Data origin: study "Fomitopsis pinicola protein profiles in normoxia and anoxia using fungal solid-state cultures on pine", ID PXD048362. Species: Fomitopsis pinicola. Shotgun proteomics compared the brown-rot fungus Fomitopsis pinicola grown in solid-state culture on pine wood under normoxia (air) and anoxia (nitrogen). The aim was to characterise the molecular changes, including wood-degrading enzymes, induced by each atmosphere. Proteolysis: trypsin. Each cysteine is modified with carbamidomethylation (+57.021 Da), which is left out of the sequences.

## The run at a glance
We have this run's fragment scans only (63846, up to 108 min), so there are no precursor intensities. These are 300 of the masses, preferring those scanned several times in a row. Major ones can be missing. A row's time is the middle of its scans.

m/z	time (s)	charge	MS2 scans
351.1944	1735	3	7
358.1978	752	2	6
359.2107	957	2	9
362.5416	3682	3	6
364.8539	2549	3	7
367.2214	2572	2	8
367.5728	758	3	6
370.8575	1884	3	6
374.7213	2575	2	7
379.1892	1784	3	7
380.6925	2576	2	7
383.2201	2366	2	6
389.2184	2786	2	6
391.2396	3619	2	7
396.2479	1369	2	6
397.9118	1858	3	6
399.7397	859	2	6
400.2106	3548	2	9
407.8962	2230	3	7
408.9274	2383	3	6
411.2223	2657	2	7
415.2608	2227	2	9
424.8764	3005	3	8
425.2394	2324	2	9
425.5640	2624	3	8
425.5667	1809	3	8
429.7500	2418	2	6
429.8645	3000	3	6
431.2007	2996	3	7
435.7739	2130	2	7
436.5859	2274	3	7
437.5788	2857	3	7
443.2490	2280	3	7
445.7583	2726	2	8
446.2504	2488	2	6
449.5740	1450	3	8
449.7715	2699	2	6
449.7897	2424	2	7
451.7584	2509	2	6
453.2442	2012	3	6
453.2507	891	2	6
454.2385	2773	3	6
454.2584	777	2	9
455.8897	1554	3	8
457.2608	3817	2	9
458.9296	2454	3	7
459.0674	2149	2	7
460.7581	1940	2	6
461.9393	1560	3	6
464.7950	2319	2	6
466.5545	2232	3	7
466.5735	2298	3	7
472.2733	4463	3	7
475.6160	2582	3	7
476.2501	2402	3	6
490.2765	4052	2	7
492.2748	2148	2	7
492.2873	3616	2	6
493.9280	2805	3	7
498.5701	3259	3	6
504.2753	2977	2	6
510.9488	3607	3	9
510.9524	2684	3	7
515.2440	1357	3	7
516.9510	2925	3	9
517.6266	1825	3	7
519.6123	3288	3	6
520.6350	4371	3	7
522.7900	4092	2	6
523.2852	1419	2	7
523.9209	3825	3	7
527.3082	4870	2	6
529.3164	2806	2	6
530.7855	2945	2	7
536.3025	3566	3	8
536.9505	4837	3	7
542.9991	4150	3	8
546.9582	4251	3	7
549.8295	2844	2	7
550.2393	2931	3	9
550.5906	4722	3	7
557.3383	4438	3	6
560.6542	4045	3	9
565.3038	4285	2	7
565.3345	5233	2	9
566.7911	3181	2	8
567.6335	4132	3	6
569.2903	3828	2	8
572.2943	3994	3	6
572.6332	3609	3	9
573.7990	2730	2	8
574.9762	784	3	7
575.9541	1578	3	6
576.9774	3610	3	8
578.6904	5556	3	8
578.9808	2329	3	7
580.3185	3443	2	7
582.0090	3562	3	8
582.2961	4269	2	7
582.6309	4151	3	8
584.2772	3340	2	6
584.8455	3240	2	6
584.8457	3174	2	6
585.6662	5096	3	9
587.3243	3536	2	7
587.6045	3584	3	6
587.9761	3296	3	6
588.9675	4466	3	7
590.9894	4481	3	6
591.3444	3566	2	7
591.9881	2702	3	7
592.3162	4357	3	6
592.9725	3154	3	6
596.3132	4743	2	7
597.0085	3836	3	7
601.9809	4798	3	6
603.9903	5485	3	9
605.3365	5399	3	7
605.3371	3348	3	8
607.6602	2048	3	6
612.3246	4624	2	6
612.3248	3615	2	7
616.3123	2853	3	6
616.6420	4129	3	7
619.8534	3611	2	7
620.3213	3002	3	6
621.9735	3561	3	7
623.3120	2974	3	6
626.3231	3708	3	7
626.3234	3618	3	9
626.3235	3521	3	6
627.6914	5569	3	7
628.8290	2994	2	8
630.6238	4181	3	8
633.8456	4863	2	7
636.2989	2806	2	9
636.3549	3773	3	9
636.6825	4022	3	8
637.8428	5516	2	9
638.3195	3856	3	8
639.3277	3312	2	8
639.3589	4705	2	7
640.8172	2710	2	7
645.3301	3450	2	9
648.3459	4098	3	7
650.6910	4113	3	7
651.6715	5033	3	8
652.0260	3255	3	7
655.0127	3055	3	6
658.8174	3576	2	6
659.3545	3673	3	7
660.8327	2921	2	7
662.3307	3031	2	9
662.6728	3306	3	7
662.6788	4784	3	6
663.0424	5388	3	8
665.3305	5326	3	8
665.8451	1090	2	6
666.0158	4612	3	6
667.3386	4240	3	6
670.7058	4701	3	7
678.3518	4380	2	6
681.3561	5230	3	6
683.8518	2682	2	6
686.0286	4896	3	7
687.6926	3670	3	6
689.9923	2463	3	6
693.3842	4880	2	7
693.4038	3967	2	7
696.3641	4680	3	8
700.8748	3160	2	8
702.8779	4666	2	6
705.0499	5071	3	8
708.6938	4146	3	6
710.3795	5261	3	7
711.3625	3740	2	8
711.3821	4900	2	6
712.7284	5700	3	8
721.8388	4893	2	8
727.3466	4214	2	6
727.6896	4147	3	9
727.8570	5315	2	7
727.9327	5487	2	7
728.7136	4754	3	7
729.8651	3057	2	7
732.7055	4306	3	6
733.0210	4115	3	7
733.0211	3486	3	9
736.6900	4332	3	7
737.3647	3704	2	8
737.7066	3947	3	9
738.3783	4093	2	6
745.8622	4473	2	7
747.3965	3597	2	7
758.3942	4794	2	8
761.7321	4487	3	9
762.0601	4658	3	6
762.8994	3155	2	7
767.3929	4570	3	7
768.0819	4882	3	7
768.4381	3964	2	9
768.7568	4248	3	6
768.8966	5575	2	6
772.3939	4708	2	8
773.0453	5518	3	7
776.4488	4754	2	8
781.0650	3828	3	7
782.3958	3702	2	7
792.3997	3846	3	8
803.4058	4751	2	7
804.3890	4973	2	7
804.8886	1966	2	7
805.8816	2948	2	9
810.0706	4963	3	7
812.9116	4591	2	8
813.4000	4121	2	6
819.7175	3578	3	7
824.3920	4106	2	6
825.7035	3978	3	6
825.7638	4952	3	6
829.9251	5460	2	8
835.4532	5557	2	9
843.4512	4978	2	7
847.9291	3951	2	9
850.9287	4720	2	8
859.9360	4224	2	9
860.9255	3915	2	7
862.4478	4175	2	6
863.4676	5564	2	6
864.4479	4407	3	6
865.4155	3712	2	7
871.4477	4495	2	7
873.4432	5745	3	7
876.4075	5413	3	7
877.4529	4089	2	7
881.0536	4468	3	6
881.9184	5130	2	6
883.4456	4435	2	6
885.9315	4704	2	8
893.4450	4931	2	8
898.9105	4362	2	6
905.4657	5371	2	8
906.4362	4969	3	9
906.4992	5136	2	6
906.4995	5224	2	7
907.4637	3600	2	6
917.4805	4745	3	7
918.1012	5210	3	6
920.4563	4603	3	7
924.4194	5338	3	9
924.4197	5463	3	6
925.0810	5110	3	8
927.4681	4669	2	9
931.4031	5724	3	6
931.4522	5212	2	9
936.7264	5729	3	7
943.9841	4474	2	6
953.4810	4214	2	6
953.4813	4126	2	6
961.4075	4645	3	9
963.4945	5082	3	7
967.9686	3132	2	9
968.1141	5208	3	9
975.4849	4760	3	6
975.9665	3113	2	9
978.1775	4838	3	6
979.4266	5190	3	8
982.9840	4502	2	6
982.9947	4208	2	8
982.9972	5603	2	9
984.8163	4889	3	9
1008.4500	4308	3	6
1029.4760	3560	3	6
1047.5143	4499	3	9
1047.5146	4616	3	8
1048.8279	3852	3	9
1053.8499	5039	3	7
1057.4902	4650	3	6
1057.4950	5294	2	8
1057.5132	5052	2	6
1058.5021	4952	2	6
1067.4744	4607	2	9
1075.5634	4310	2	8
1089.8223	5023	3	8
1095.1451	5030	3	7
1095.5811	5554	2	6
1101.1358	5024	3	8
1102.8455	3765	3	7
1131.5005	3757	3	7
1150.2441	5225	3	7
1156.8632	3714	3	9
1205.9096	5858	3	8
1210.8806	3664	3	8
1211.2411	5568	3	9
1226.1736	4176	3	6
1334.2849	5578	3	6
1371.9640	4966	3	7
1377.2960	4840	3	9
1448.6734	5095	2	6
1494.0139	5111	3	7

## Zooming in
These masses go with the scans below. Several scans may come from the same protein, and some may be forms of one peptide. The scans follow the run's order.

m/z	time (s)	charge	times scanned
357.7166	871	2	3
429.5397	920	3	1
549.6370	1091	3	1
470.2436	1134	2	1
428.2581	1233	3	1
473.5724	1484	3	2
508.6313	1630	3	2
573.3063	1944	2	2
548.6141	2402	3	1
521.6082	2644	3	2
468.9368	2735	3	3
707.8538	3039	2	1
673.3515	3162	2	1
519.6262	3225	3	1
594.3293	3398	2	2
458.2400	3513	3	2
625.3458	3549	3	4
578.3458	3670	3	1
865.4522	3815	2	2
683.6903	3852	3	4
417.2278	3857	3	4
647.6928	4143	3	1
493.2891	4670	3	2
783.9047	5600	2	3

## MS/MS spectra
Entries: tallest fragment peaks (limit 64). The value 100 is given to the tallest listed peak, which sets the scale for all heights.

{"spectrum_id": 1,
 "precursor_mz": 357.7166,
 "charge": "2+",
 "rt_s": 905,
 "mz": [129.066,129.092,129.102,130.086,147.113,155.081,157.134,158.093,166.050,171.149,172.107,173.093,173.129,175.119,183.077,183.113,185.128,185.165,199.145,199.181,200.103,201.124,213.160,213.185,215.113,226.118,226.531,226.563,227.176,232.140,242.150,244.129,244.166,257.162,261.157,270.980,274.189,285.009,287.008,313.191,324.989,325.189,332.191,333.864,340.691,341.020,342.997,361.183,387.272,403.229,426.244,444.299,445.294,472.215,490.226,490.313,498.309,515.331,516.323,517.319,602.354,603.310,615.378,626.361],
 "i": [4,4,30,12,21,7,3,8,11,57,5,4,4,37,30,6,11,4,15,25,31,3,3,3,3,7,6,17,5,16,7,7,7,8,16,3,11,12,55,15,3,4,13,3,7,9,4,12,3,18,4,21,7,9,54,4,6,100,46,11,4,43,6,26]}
Shortlist: {"AQAGLVR": 0.80}
From: K Homology domain-containing protein (FOMPIDRAFT_1024915, S8FH79, Fomitopsis schrenkii), if the peptide is right
Peak identities:
158.09  y1-NH3
172.11  a2
175.12  y1
183.08  b2-NH3
200.10  b2
242.15  internal AGL
257.16  y2-NH3
274.19  y2
387.27  y3
498.31  y5-NH3
515.33  y5
626.36  y6-NH3

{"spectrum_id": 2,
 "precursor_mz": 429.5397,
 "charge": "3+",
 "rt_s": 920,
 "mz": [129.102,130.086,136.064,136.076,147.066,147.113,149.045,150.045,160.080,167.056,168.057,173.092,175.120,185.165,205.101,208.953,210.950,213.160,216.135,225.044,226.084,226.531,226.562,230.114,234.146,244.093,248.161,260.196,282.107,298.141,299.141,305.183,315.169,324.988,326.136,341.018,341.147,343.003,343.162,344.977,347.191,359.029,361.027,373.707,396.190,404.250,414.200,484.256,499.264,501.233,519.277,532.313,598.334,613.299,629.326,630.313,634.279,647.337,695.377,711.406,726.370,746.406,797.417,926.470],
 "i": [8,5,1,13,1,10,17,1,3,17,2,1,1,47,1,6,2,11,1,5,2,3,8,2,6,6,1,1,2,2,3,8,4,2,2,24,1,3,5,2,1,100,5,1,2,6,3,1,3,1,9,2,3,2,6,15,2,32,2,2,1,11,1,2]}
Shortlist: {"MTQEAIEHAEK": 0.90}
From: K Homology domain-containing protein (FOMPIDRAFT_1024915, S8FH79, Fomitopsis schrenkii)
Peak identities:
129.10  y1-H2O
130.09  y1-NH3
147.11  y1
205.10  a2
298.14  y5-H2O²⁺
347.19  y3
484.26  y4
613.30  y5
726.37  y6
797.42  y7
926.47  y8
Further peaks fit a co-eluting peptide: LVQDVASK, charge 2, m/z 430.25; its peaks: b2 213.16, y2 234.15, y3 305.18, y4 404.25, y5 519.28, y6 647.34, y7 746.41

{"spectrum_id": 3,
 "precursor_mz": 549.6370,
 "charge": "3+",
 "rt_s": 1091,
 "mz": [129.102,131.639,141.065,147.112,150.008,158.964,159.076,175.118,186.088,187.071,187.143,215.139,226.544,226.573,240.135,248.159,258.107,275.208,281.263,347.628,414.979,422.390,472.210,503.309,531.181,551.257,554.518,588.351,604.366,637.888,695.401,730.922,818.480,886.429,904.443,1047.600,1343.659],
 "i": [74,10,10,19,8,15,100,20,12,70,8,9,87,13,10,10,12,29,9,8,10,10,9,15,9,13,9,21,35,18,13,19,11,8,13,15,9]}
Shortlist: {"DAADVKTQTITVEKK": 0.99}
From: K Homology domain-containing protein (FOMPIDRAFT_1024915, S8FH79, Fomitopsis schrenkii)
Peak identities:
129.10  y1-H2O
147.11  y1
159.08  a2
187.07  b2
187.14  internal TI-CO
215.14  internal TI
258.11  b3
275.21  y2
472.21  b5
503.31  y4
588.35  y10²⁺
604.37  y5
637.89  y11²⁺
695.40  y12²⁺
730.92  y13²⁺
1047.60  y9

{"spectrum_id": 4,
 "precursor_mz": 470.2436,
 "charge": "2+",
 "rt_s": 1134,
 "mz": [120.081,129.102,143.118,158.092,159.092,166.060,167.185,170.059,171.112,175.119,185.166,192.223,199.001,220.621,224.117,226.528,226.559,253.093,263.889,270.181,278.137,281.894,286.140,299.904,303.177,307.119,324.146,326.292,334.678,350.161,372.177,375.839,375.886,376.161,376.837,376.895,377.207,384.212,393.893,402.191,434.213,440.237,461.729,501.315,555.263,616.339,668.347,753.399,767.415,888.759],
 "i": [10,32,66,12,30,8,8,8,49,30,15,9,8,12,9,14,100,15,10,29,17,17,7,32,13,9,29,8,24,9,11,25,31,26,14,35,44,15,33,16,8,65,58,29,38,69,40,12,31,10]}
Shortlist: {"WHDAVVGR": 0.98}
From: K Homology domain-containing protein (FOMPIDRAFT_1024915, S8FH79, Fomitopsis schrenkii)
Peak identities:
158.09  y1-NH3
159.09  W immonium
175.12  y1
270.18  internal AVV
286.14  internal DAV
324.15  b2
377.21  y7²⁺
461.73  precursor-NH3²⁺
501.32  y5
616.34  y6
753.40  y7

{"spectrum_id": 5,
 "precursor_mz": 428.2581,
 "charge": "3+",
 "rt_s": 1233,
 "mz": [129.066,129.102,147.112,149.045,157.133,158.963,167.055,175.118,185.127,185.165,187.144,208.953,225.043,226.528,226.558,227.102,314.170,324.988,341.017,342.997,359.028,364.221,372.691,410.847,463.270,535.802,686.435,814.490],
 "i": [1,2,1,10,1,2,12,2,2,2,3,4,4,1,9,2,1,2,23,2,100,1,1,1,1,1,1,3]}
Shortlist: {"IVGAQGAGVNKLR": 0.90}
From: K Homology domain-containing protein (FOMPIDRAFT_1024915, S8FH79, Fomitopsis schrenkii)
Peak identities:
175.12  y1
185.17  a2
463.27  y9-NH3²⁺
535.80  y11²⁺
686.44  y6
814.49  y8

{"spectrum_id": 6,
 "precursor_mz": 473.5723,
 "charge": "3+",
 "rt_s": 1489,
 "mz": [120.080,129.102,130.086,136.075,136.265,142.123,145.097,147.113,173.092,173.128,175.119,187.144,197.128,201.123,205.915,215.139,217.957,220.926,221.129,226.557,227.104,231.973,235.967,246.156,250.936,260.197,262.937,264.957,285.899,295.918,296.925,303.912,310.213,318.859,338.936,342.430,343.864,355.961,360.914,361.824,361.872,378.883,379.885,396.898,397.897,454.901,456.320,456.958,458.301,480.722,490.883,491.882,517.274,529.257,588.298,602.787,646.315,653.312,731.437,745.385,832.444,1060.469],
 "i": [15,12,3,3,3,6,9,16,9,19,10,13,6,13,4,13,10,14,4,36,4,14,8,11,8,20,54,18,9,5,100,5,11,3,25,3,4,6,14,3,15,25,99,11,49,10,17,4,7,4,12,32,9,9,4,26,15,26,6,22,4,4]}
Shortlist: {"ITFPREENGEAR": 0.90}
From: K Homology domain-containing protein (FOMPIDRAFT_1024915, S8FH79, Fomitopsis schrenkii)
Peak identities:
120.08  F immonium
175.12  y1
187.14  a2
197.13  b2-H2O
215.14  b2
246.16  y2
529.26  y9²⁺
602.79  y10²⁺
653.31  y11²⁺

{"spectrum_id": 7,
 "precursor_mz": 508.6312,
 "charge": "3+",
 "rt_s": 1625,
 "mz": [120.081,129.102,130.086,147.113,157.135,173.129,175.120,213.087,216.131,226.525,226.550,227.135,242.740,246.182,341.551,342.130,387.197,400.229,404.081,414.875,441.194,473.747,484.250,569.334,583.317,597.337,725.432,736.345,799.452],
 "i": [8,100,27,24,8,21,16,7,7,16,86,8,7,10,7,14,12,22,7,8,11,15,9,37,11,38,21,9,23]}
Shortlist: {"TREPLKPDEVLVK": 0.99}
From: K Homology domain-containing protein (FOMPIDRAFT_1024915, S8FH79, Fomitopsis schrenkii)
Peak identities:
129.10  y1-H2O
130.09  y1-NH3
147.11  y1
246.18  y2
342.13  internal PDE
387.20  b3
400.23  y7²⁺
484.25  b4
583.32  b10²⁺
597.34  b5
725.43  b6
799.45  y7

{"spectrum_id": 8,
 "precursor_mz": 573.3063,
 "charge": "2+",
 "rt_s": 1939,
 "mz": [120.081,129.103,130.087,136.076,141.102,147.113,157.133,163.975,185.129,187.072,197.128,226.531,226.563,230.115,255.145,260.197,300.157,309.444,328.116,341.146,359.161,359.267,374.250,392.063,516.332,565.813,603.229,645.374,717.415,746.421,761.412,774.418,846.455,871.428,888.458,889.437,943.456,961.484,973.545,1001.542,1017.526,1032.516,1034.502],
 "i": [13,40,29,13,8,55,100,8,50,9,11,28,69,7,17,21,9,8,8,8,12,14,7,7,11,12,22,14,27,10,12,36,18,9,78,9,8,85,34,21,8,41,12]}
Shortlist: {"LADETQEVLK": 0.99}
From: K Homology domain-containing protein (FOMPIDRAFT_1024915, S8FH79, Fomitopsis schrenkii)
Peak identities:
129.10  y1-H2O
130.09  y1-NH3
147.11  y1
157.13  a2
185.13  b2
187.07  internal AD
230.12  internal TQ
260.20  y2
300.16  b3
359.27  y3
717.42  y6
846.46  y7
961.48  y8
1032.52  y9

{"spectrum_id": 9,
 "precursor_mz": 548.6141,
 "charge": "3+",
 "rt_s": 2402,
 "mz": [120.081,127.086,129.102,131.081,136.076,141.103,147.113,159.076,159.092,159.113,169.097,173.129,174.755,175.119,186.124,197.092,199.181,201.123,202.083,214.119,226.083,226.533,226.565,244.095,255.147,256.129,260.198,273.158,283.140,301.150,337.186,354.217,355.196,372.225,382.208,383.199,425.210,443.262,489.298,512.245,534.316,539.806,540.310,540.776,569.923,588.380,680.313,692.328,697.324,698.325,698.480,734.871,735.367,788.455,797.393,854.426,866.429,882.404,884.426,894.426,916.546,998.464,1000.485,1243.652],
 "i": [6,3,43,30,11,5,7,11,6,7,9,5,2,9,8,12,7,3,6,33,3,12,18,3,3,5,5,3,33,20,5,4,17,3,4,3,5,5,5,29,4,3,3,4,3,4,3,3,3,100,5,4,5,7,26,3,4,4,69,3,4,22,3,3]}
Shortlist: {"SAQDYYKAEVTQIK": 0.90}
From: K Homology domain-containing protein (FOMPIDRAFT_1024915, S8FH79, Fomitopsis schrenkii)
Peak identities:
129.10  y1-H2O
131.08  a2
136.08  Y immonium
147.11  y1
159.08  b2
260.20  y2
489.30  y4
540.31  y9²⁺
588.38  y5
734.87  y12-NH3²⁺
735.37  y12-NH3²⁺ iso1
788.46  y7
916.55  y8
Further peaks fit a co-eluting peptide: VNSVWSSYR, charge 2, m/z 549.27; its peaks: y1 175.12, b2 214.12, b3 301.15, y4 512.25, y5 698.33, y6 797.39, y7 884.43, y8 998.46

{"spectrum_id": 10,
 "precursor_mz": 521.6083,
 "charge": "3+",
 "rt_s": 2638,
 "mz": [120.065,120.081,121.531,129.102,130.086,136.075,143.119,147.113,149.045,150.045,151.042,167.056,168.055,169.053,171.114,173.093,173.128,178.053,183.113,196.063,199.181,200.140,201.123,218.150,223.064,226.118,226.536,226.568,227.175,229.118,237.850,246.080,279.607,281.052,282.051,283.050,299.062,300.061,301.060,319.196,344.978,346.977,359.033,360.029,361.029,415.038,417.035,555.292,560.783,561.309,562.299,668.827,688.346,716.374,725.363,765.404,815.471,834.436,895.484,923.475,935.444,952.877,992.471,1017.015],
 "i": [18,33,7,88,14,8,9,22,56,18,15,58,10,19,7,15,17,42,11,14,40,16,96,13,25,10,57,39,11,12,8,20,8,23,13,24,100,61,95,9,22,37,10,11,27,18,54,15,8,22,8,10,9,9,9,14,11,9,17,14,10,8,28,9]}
Shortlist: {"LLTDKGADDIMATAK": 0.99}
From: K Homology domain-containing protein (FOMPIDRAFT_1024915, S8FH79, Fomitopsis schrenkii)
Peak identities:
129.10  y1-H2O
130.09  y1-NH3
147.11  y1
199.18  a2
200.14  y2-H2O
201.12  y2-NH3
218.15  y2
227.18  b2
319.20  y3
560.78  y11²⁺
668.83  y13²⁺
725.36  y14²⁺
935.44  y9
992.47  y10

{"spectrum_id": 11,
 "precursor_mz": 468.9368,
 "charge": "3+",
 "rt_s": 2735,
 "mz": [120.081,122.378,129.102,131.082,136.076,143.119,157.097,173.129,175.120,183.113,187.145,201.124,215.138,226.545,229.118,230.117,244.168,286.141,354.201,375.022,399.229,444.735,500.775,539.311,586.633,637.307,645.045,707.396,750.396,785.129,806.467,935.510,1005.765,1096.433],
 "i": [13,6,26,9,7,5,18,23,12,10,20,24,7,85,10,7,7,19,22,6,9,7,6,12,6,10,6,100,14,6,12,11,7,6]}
Shortlist: {"VTLGVEVPAVQHR": 0.99}
From: K Homology domain-containing protein (FOMPIDRAFT_1024915, S8FH79, Fomitopsis schrenkii)
Peak identities:
129.10  internal GV-CO
157.10  internal GV
173.13  a2
175.12  y1
183.11  b2-H2O
187.15  internal TL-CO
201.12  b2
215.14  internal TL
229.12  internal VE
286.14  internal GVE
354.20  y6²⁺
399.23  internal LGVE
539.31  y4
707.40  y6
806.47  y7
935.51  y8

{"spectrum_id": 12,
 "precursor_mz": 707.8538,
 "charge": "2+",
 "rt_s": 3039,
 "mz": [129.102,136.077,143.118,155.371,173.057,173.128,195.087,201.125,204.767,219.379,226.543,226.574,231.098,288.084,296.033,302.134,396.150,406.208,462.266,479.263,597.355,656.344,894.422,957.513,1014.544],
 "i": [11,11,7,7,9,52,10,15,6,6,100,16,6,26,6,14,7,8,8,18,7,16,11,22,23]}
Shortlist: {"GDDLGPGVQAVMQK": 0.90}
From: K Homology domain-containing protein (FOMPIDRAFT_1024915, S8FH79, Fomitopsis schrenkii)
Peak identities:
129.10  y1-H2O
173.06  b2
288.08  b3
406.21  y3
479.26  y9²⁺
957.51  y9
1014.54  y10

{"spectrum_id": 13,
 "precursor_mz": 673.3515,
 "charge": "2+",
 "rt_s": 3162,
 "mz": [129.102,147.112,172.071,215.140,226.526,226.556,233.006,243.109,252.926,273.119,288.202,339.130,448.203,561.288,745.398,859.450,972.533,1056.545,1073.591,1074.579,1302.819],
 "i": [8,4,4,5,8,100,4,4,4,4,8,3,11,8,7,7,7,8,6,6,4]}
Shortlist: {"NGTTLNAIIGEDK": 0.99}
From: K Homology domain-containing protein (FOMPIDRAFT_1024915, S8FH79, Fomitopsis schrenkii)
Peak identities:
129.10  y1-H2O
147.11  y1
172.07  b2
273.12  b3
448.20  y4
561.29  y5
859.45  y8
972.53  y9
1056.55  y10-NH3

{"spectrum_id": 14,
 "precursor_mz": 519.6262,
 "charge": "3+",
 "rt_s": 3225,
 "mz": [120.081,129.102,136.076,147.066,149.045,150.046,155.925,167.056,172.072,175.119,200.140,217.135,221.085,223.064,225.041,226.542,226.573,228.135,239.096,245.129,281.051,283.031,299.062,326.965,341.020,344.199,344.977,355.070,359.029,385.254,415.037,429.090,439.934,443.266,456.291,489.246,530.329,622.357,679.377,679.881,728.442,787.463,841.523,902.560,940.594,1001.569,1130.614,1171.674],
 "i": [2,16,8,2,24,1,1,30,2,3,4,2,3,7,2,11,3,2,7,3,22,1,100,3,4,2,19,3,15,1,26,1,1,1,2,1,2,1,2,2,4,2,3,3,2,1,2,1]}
Shortlist: {"AKNLEDVEKELLR": 0.90}
From: K Homology domain-containing protein (FOMPIDRAFT_1024915, S8FH79, Fomitopsis schrenkii)
Peak identities:
175.12  y1
200.14  b2
530.33  y4
622.36  y10²⁺
679.38  y11²⁺
679.88  y11²⁺ iso1
787.46  y6
1001.57  y8
1130.61  y9

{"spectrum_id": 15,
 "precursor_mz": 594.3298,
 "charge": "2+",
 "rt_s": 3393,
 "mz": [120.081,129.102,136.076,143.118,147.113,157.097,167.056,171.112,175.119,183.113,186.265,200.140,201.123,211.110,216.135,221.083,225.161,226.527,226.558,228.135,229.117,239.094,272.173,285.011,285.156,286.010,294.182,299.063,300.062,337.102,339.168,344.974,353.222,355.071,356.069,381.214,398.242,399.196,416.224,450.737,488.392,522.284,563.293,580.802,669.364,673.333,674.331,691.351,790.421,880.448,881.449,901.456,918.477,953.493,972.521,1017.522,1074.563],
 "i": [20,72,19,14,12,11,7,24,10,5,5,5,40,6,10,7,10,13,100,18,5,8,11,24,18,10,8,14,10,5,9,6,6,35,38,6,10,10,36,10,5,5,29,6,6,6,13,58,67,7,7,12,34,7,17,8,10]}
Shortlist: {"LGVQVQFPGSR": 0.99}
From: K Homology domain-containing protein (FOMPIDRAFT_1024915, S8FH79, Fomitopsis schrenkii)
Peak identities:
120.08  F immonium
143.12  a2
171.11  b2
175.12  y1
285.16  internal GVQ
381.21  b4-NH3
398.24  b4
399.20  y4-NH3
416.22  y4
450.74  y8-H2O²⁺
563.29  y5
673.33  y6-H2O
674.33  y6-NH3
691.35  y6
790.42  y7
901.46  y8-NH3
918.48  y8
1074.56  y10

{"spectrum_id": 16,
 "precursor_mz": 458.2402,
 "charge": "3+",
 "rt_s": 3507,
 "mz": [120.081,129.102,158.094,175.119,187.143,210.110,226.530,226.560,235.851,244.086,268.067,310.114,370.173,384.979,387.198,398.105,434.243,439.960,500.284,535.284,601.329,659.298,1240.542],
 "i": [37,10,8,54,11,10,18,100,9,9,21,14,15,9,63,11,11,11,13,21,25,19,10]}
Shortlist: {"MSHVGFLTLPDR": 0.90}
From: K Homology domain-containing protein (FOMPIDRAFT_1024915, S8FH79, Fomitopsis schrenkii)
Peak identities:
120.08  F immonium
158.09  y1-NH3
175.12  y1
370.17  y3-NH3
387.20  y3
500.28  y4
601.33  y5
659.30  b6

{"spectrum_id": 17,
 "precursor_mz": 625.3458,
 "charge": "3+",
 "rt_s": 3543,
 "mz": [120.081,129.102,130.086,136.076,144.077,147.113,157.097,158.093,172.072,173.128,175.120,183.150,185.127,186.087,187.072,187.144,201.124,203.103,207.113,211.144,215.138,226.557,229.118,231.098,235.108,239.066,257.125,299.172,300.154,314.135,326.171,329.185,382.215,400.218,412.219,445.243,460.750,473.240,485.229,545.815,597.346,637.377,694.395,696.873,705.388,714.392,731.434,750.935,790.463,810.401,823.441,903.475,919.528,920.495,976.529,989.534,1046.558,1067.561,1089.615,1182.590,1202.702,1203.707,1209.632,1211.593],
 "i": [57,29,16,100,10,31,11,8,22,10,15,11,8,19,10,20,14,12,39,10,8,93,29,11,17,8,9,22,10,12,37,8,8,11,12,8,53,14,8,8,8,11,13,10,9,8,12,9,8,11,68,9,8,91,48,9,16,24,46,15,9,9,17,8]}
Compared with scan 13, this peptide measures about 528.33 Da heavier. Shared peaks include that scan's b2 and y1. Moved by the same mass: that scan's y4 to 976.53 (y9 here), y5 to 1089.62 (y10 here).
Shortlist: {"NGTTLNAIIGEDKTLSVK": 0.99}
From: K Homology domain-containing protein (FOMPIDRAFT_1024915, S8FH79, Fomitopsis schrenkii)
Peak identities:
129.10  y1-H2O
130.09  y1-NH3
144.08  a2
147.11  y1
172.07  b2
215.14  y4-NH3²⁺
637.38  y12²⁺
694.40  y13²⁺
750.94  y14²⁺
790.46  y7
976.53  y9
1089.62  y10
1202.70  y11
1203.71  y11 iso1
Further peaks fit a co-eluting peptide: LDAGQPLDFPPETAHIR, charge 3, m/z 626.32; its peaks: y1 175.12, b2 229.12, b3 300.15, y5 597.35, b8 810.40, y7 823.44, y8 920.50, y9 1067.56, y10 1182.59

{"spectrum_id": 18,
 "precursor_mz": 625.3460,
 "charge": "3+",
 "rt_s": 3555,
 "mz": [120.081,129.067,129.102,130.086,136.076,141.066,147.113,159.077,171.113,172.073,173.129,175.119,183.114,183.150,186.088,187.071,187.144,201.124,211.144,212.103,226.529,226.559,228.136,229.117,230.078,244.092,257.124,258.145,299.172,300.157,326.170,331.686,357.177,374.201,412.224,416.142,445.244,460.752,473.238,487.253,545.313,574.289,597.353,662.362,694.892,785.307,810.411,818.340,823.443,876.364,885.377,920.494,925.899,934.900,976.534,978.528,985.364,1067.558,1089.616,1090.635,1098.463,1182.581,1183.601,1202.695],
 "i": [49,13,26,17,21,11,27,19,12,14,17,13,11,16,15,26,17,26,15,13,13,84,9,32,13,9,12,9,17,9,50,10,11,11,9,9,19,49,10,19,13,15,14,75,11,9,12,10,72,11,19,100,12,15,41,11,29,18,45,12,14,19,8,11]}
The same precursor as scan 17 and at about the same time. The peaks in common include scan 17's b2, y1, y9, y10 and y11.
Shortlist: {"NGTTLNAIIGEDKTLSVK": 0.90}
From: K Homology domain-containing protein (FOMPIDRAFT_1024915, S8FH79, Fomitopsis schrenkii)
Peak identities:
129.10  y1-H2O
130.09  y1-NH3
147.11  y1
172.07  b2
487.25  b5
545.31  y10²⁺
976.53  y9
1089.62  y10
1182.58  b12-NH3
1202.70  y11
Further peaks fit a co-eluting peptide: LDAGQPLDFPPETAHIR, charge 3, m/z 626.32; its peaks: y1 175.12, b2 229.12, b3 300.16, b4 357.18, y5 597.35, y7 823.44, y8 920.49

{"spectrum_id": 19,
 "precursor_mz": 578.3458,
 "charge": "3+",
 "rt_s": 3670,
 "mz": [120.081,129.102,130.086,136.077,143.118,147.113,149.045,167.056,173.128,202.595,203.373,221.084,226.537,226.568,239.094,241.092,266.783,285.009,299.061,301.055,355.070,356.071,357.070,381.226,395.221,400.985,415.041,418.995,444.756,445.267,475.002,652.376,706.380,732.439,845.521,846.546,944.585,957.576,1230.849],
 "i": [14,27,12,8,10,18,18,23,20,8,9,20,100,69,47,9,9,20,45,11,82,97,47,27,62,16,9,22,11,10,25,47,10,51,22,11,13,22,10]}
Shortlist: {"VRDIPAHVLPFVITR": 0.90}
From: K Homology domain-containing protein (FOMPIDRAFT_1024915, S8FH79, Fomitopsis schrenkii)
Peak identities:
120.08  F immonium
395.22  b7²⁺
444.76  b8²⁺
652.38  b6
732.44  y6
845.52  y7
944.59  y8

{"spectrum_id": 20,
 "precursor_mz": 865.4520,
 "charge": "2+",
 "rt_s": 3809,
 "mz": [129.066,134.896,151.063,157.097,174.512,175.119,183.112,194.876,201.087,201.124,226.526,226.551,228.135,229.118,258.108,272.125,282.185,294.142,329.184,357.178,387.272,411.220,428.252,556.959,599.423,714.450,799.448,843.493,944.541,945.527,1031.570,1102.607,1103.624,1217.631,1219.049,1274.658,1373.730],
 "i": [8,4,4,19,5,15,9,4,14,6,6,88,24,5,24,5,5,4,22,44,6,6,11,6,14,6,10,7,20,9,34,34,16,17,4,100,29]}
Shortlist: {"VGAEVGDASTEDVILVR": 0.99}
From: K Homology domain-containing protein (FOMPIDRAFT_1024915, S8FH79, Fomitopsis schrenkii)
Peak identities:
129.07  internal GA
157.10  b2
175.12  y1
201.09  internal AE
201.12  internal EV-CO
228.14  b3
229.12  internal EV
258.11  internal GAE
272.13  internal VGD
329.18  a4
357.18  b4
387.27  y3
599.42  y5
714.45  y6
843.49  y7
944.54  y8
1031.57  y9
1102.61  y10
1217.63  y11
1274.66  y12
1373.73  y13

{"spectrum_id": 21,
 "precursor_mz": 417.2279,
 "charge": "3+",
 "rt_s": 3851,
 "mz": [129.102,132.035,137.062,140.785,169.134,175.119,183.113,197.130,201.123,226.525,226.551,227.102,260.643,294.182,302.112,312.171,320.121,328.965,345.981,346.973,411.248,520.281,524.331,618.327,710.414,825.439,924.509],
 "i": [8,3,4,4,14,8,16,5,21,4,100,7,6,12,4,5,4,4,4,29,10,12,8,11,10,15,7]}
Shortlist: {"EVPVDWLVHR": 0.99}
From: K Homology domain-containing protein (FOMPIDRAFT_1024915, S8FH79, Fomitopsis schrenkii)
Peak identities:
175.12  y1
201.12  a2
411.25  y3
524.33  y4
710.41  y5
825.44  y6
924.51  y7

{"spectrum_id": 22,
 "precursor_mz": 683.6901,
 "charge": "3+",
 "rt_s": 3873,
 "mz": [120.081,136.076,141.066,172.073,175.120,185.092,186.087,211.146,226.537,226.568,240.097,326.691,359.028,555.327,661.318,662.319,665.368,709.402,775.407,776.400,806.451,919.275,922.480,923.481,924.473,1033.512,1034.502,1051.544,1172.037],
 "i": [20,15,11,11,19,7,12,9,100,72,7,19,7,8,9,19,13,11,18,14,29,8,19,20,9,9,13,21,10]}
Shortlist: {"ANSAYIHEFPLPGPPPVSR": 0.90}
From: K Homology domain-containing protein (FOMPIDRAFT_1024915, S8FH79, Fomitopsis schrenkii)
Peak identities:
120.08  F immonium
136.08  Y immonium
175.12  y1
186.09  b2
326.69  y6²⁺
555.33  y5
662.32  b12-NH3²⁺
709.40  y7
806.45  y8
923.48  y17-H2O²⁺

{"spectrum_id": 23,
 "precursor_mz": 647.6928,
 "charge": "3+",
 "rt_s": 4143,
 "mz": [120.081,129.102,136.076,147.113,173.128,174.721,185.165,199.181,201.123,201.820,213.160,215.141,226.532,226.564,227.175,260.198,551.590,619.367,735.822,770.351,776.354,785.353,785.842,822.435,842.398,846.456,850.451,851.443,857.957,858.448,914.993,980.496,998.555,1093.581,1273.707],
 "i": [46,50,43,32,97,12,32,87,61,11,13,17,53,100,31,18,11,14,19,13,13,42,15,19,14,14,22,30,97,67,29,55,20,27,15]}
Against scan 8, the neutral mass is about 795.46 Da heavier. The peaks in common include that scan's y1, y2 and y7.
Shortlist: {"ILAQVDRLADETQEVLK": 0.90}
From: K Homology domain-containing protein (FOMPIDRAFT_1024915, S8FH79, Fomitopsis schrenkii)
Peak identities:
129.10  y1-H2O
147.11  y1
199.18  a2
227.18  b2
260.20  y2
822.44  y14²⁺
846.46  y7
857.96  y15²⁺

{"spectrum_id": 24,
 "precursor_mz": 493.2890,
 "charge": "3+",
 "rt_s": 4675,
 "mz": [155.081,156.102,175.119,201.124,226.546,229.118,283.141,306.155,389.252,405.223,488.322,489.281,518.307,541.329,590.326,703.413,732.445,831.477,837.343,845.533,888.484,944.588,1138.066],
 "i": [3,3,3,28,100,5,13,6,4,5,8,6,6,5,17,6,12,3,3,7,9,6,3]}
Against scan 19, this peptide measures about 255.17 Da lighter. Shared peaks include scan 19's y6, y7 and y8.
Shortlist: {"DIPAHVLPFVITR": 0.99}
From: K Homology domain-containing protein (FOMPIDRAFT_1024915, S8FH79, Fomitopsis schrenkii)
Peak identities:
175.12  y1
201.12  a2
229.12  b2
306.16  internal PAH
389.25  y3
405.22  internal PAHV
488.32  y4
518.31  internal PAHVL
541.33  y9²⁺
732.45  y6
845.53  y7
944.59  y8

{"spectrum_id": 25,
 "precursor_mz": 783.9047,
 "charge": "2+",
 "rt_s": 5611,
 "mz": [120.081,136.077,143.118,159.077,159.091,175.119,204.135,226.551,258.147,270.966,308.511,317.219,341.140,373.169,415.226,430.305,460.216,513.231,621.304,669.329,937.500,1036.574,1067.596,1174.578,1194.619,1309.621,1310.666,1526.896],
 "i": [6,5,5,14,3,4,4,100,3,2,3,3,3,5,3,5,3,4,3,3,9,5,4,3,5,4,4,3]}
Shortlist: {"SAVDSAVSDFSALIGK": 0.99}
From: K Homology domain-containing protein (FOMPIDRAFT_1024915, S8FH79, Fomitopsis schrenkii)
Peak identities:
120.08  F immonium
159.08  b2
204.14  y2
258.15  b3
317.22  y3
373.17  b4
430.31  y4
513.23  b6-H2O
937.50  y9
1036.57  y10
1194.62  y12

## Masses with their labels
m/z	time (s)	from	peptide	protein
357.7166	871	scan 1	AQAGLVR (uncertain)	K Homology domain-containing protein (S8FH79), if the peptide is right
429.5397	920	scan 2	MTQEAIEHAEK	K Homology domain-containing protein (S8FH79)
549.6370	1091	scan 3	DAADVKTQTITVEKK	K Homology domain-containing protein (S8FH79)
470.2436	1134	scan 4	WHDAVVGR	K Homology domain-containing protein (S8FH79)
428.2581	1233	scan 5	IVGAQGAGVNKLR	K Homology domain-containing protein (S8FH79)
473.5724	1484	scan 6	ITFPREENGEAR	K Homology domain-containing protein (S8FH79)
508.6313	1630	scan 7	TREPLKPDEVLVK	K Homology domain-containing protein (S8FH79)
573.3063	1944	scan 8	LADETQEVLK	K Homology domain-containing protein (S8FH79)
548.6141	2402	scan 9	SAQDYYKAEVTQIK	K Homology domain-containing protein (S8FH79)
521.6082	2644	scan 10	LLTDKGADDIMATAK	K Homology domain-containing protein (S8FH79)
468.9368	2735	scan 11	VTLGVEVPAVQHR	K Homology domain-containing protein (S8FH79)
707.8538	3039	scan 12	GDDLGPGVQAVMQK	K Homology domain-containing protein (S8FH79)
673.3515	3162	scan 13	NGTTLNAIIGEDK	K Homology domain-containing protein (S8FH79)
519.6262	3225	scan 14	AKNLEDVEKELLR	K Homology domain-containing protein (S8FH79)
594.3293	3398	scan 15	LGVQVQFPGSR	K Homology domain-containing protein (S8FH79)
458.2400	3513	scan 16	MSHVGFLTLPDR	K Homology domain-containing protein (S8FH79)
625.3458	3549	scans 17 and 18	NGTTLNAIIGEDKTLSVK	K Homology domain-containing protein (S8FH79)
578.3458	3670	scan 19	VRDIPAHVLPFVITR	K Homology domain-containing protein (S8FH79)
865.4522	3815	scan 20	VGAEVGDASTEDVILVR	K Homology domain-containing protein (S8FH79)
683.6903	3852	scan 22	ANSAYIHEFPLPGPPPVSR	K Homology domain-containing protein (S8FH79)
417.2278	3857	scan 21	EVPVDWLVHR	K Homology domain-containing protein (S8FH79)
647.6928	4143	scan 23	ILAQVDRLADETQEVLK	K Homology domain-containing protein (S8FH79)
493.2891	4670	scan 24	DIPAHVLPFVITR	K Homology domain-containing protein (S8FH79)
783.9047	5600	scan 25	SAVDSAVSDFSALIGK	K Homology domain-containing protein (S8FH79)

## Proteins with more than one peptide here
- Scans 2, 3, 4, 5, 6, 7, 8, 9, 10, 11, 12, 13, 14, 15, 16, 17, 18, 19, 20, 21, 22, 23, 24 and 25: 23 peptides of K Homology domain-containing protein (FOMPIDRAFT_1024915, S8FH79, Fomitopsis schrenkii). These scans cover residues 263-277, 319-332, 342-356, 377-409, 456-471, 478-487, 540-552, 556-613, 656-668, 717-733, 761-785, 963-975, 992-1002 and 1155-1177 of its 1245 residues. Scan 1 may belong here too.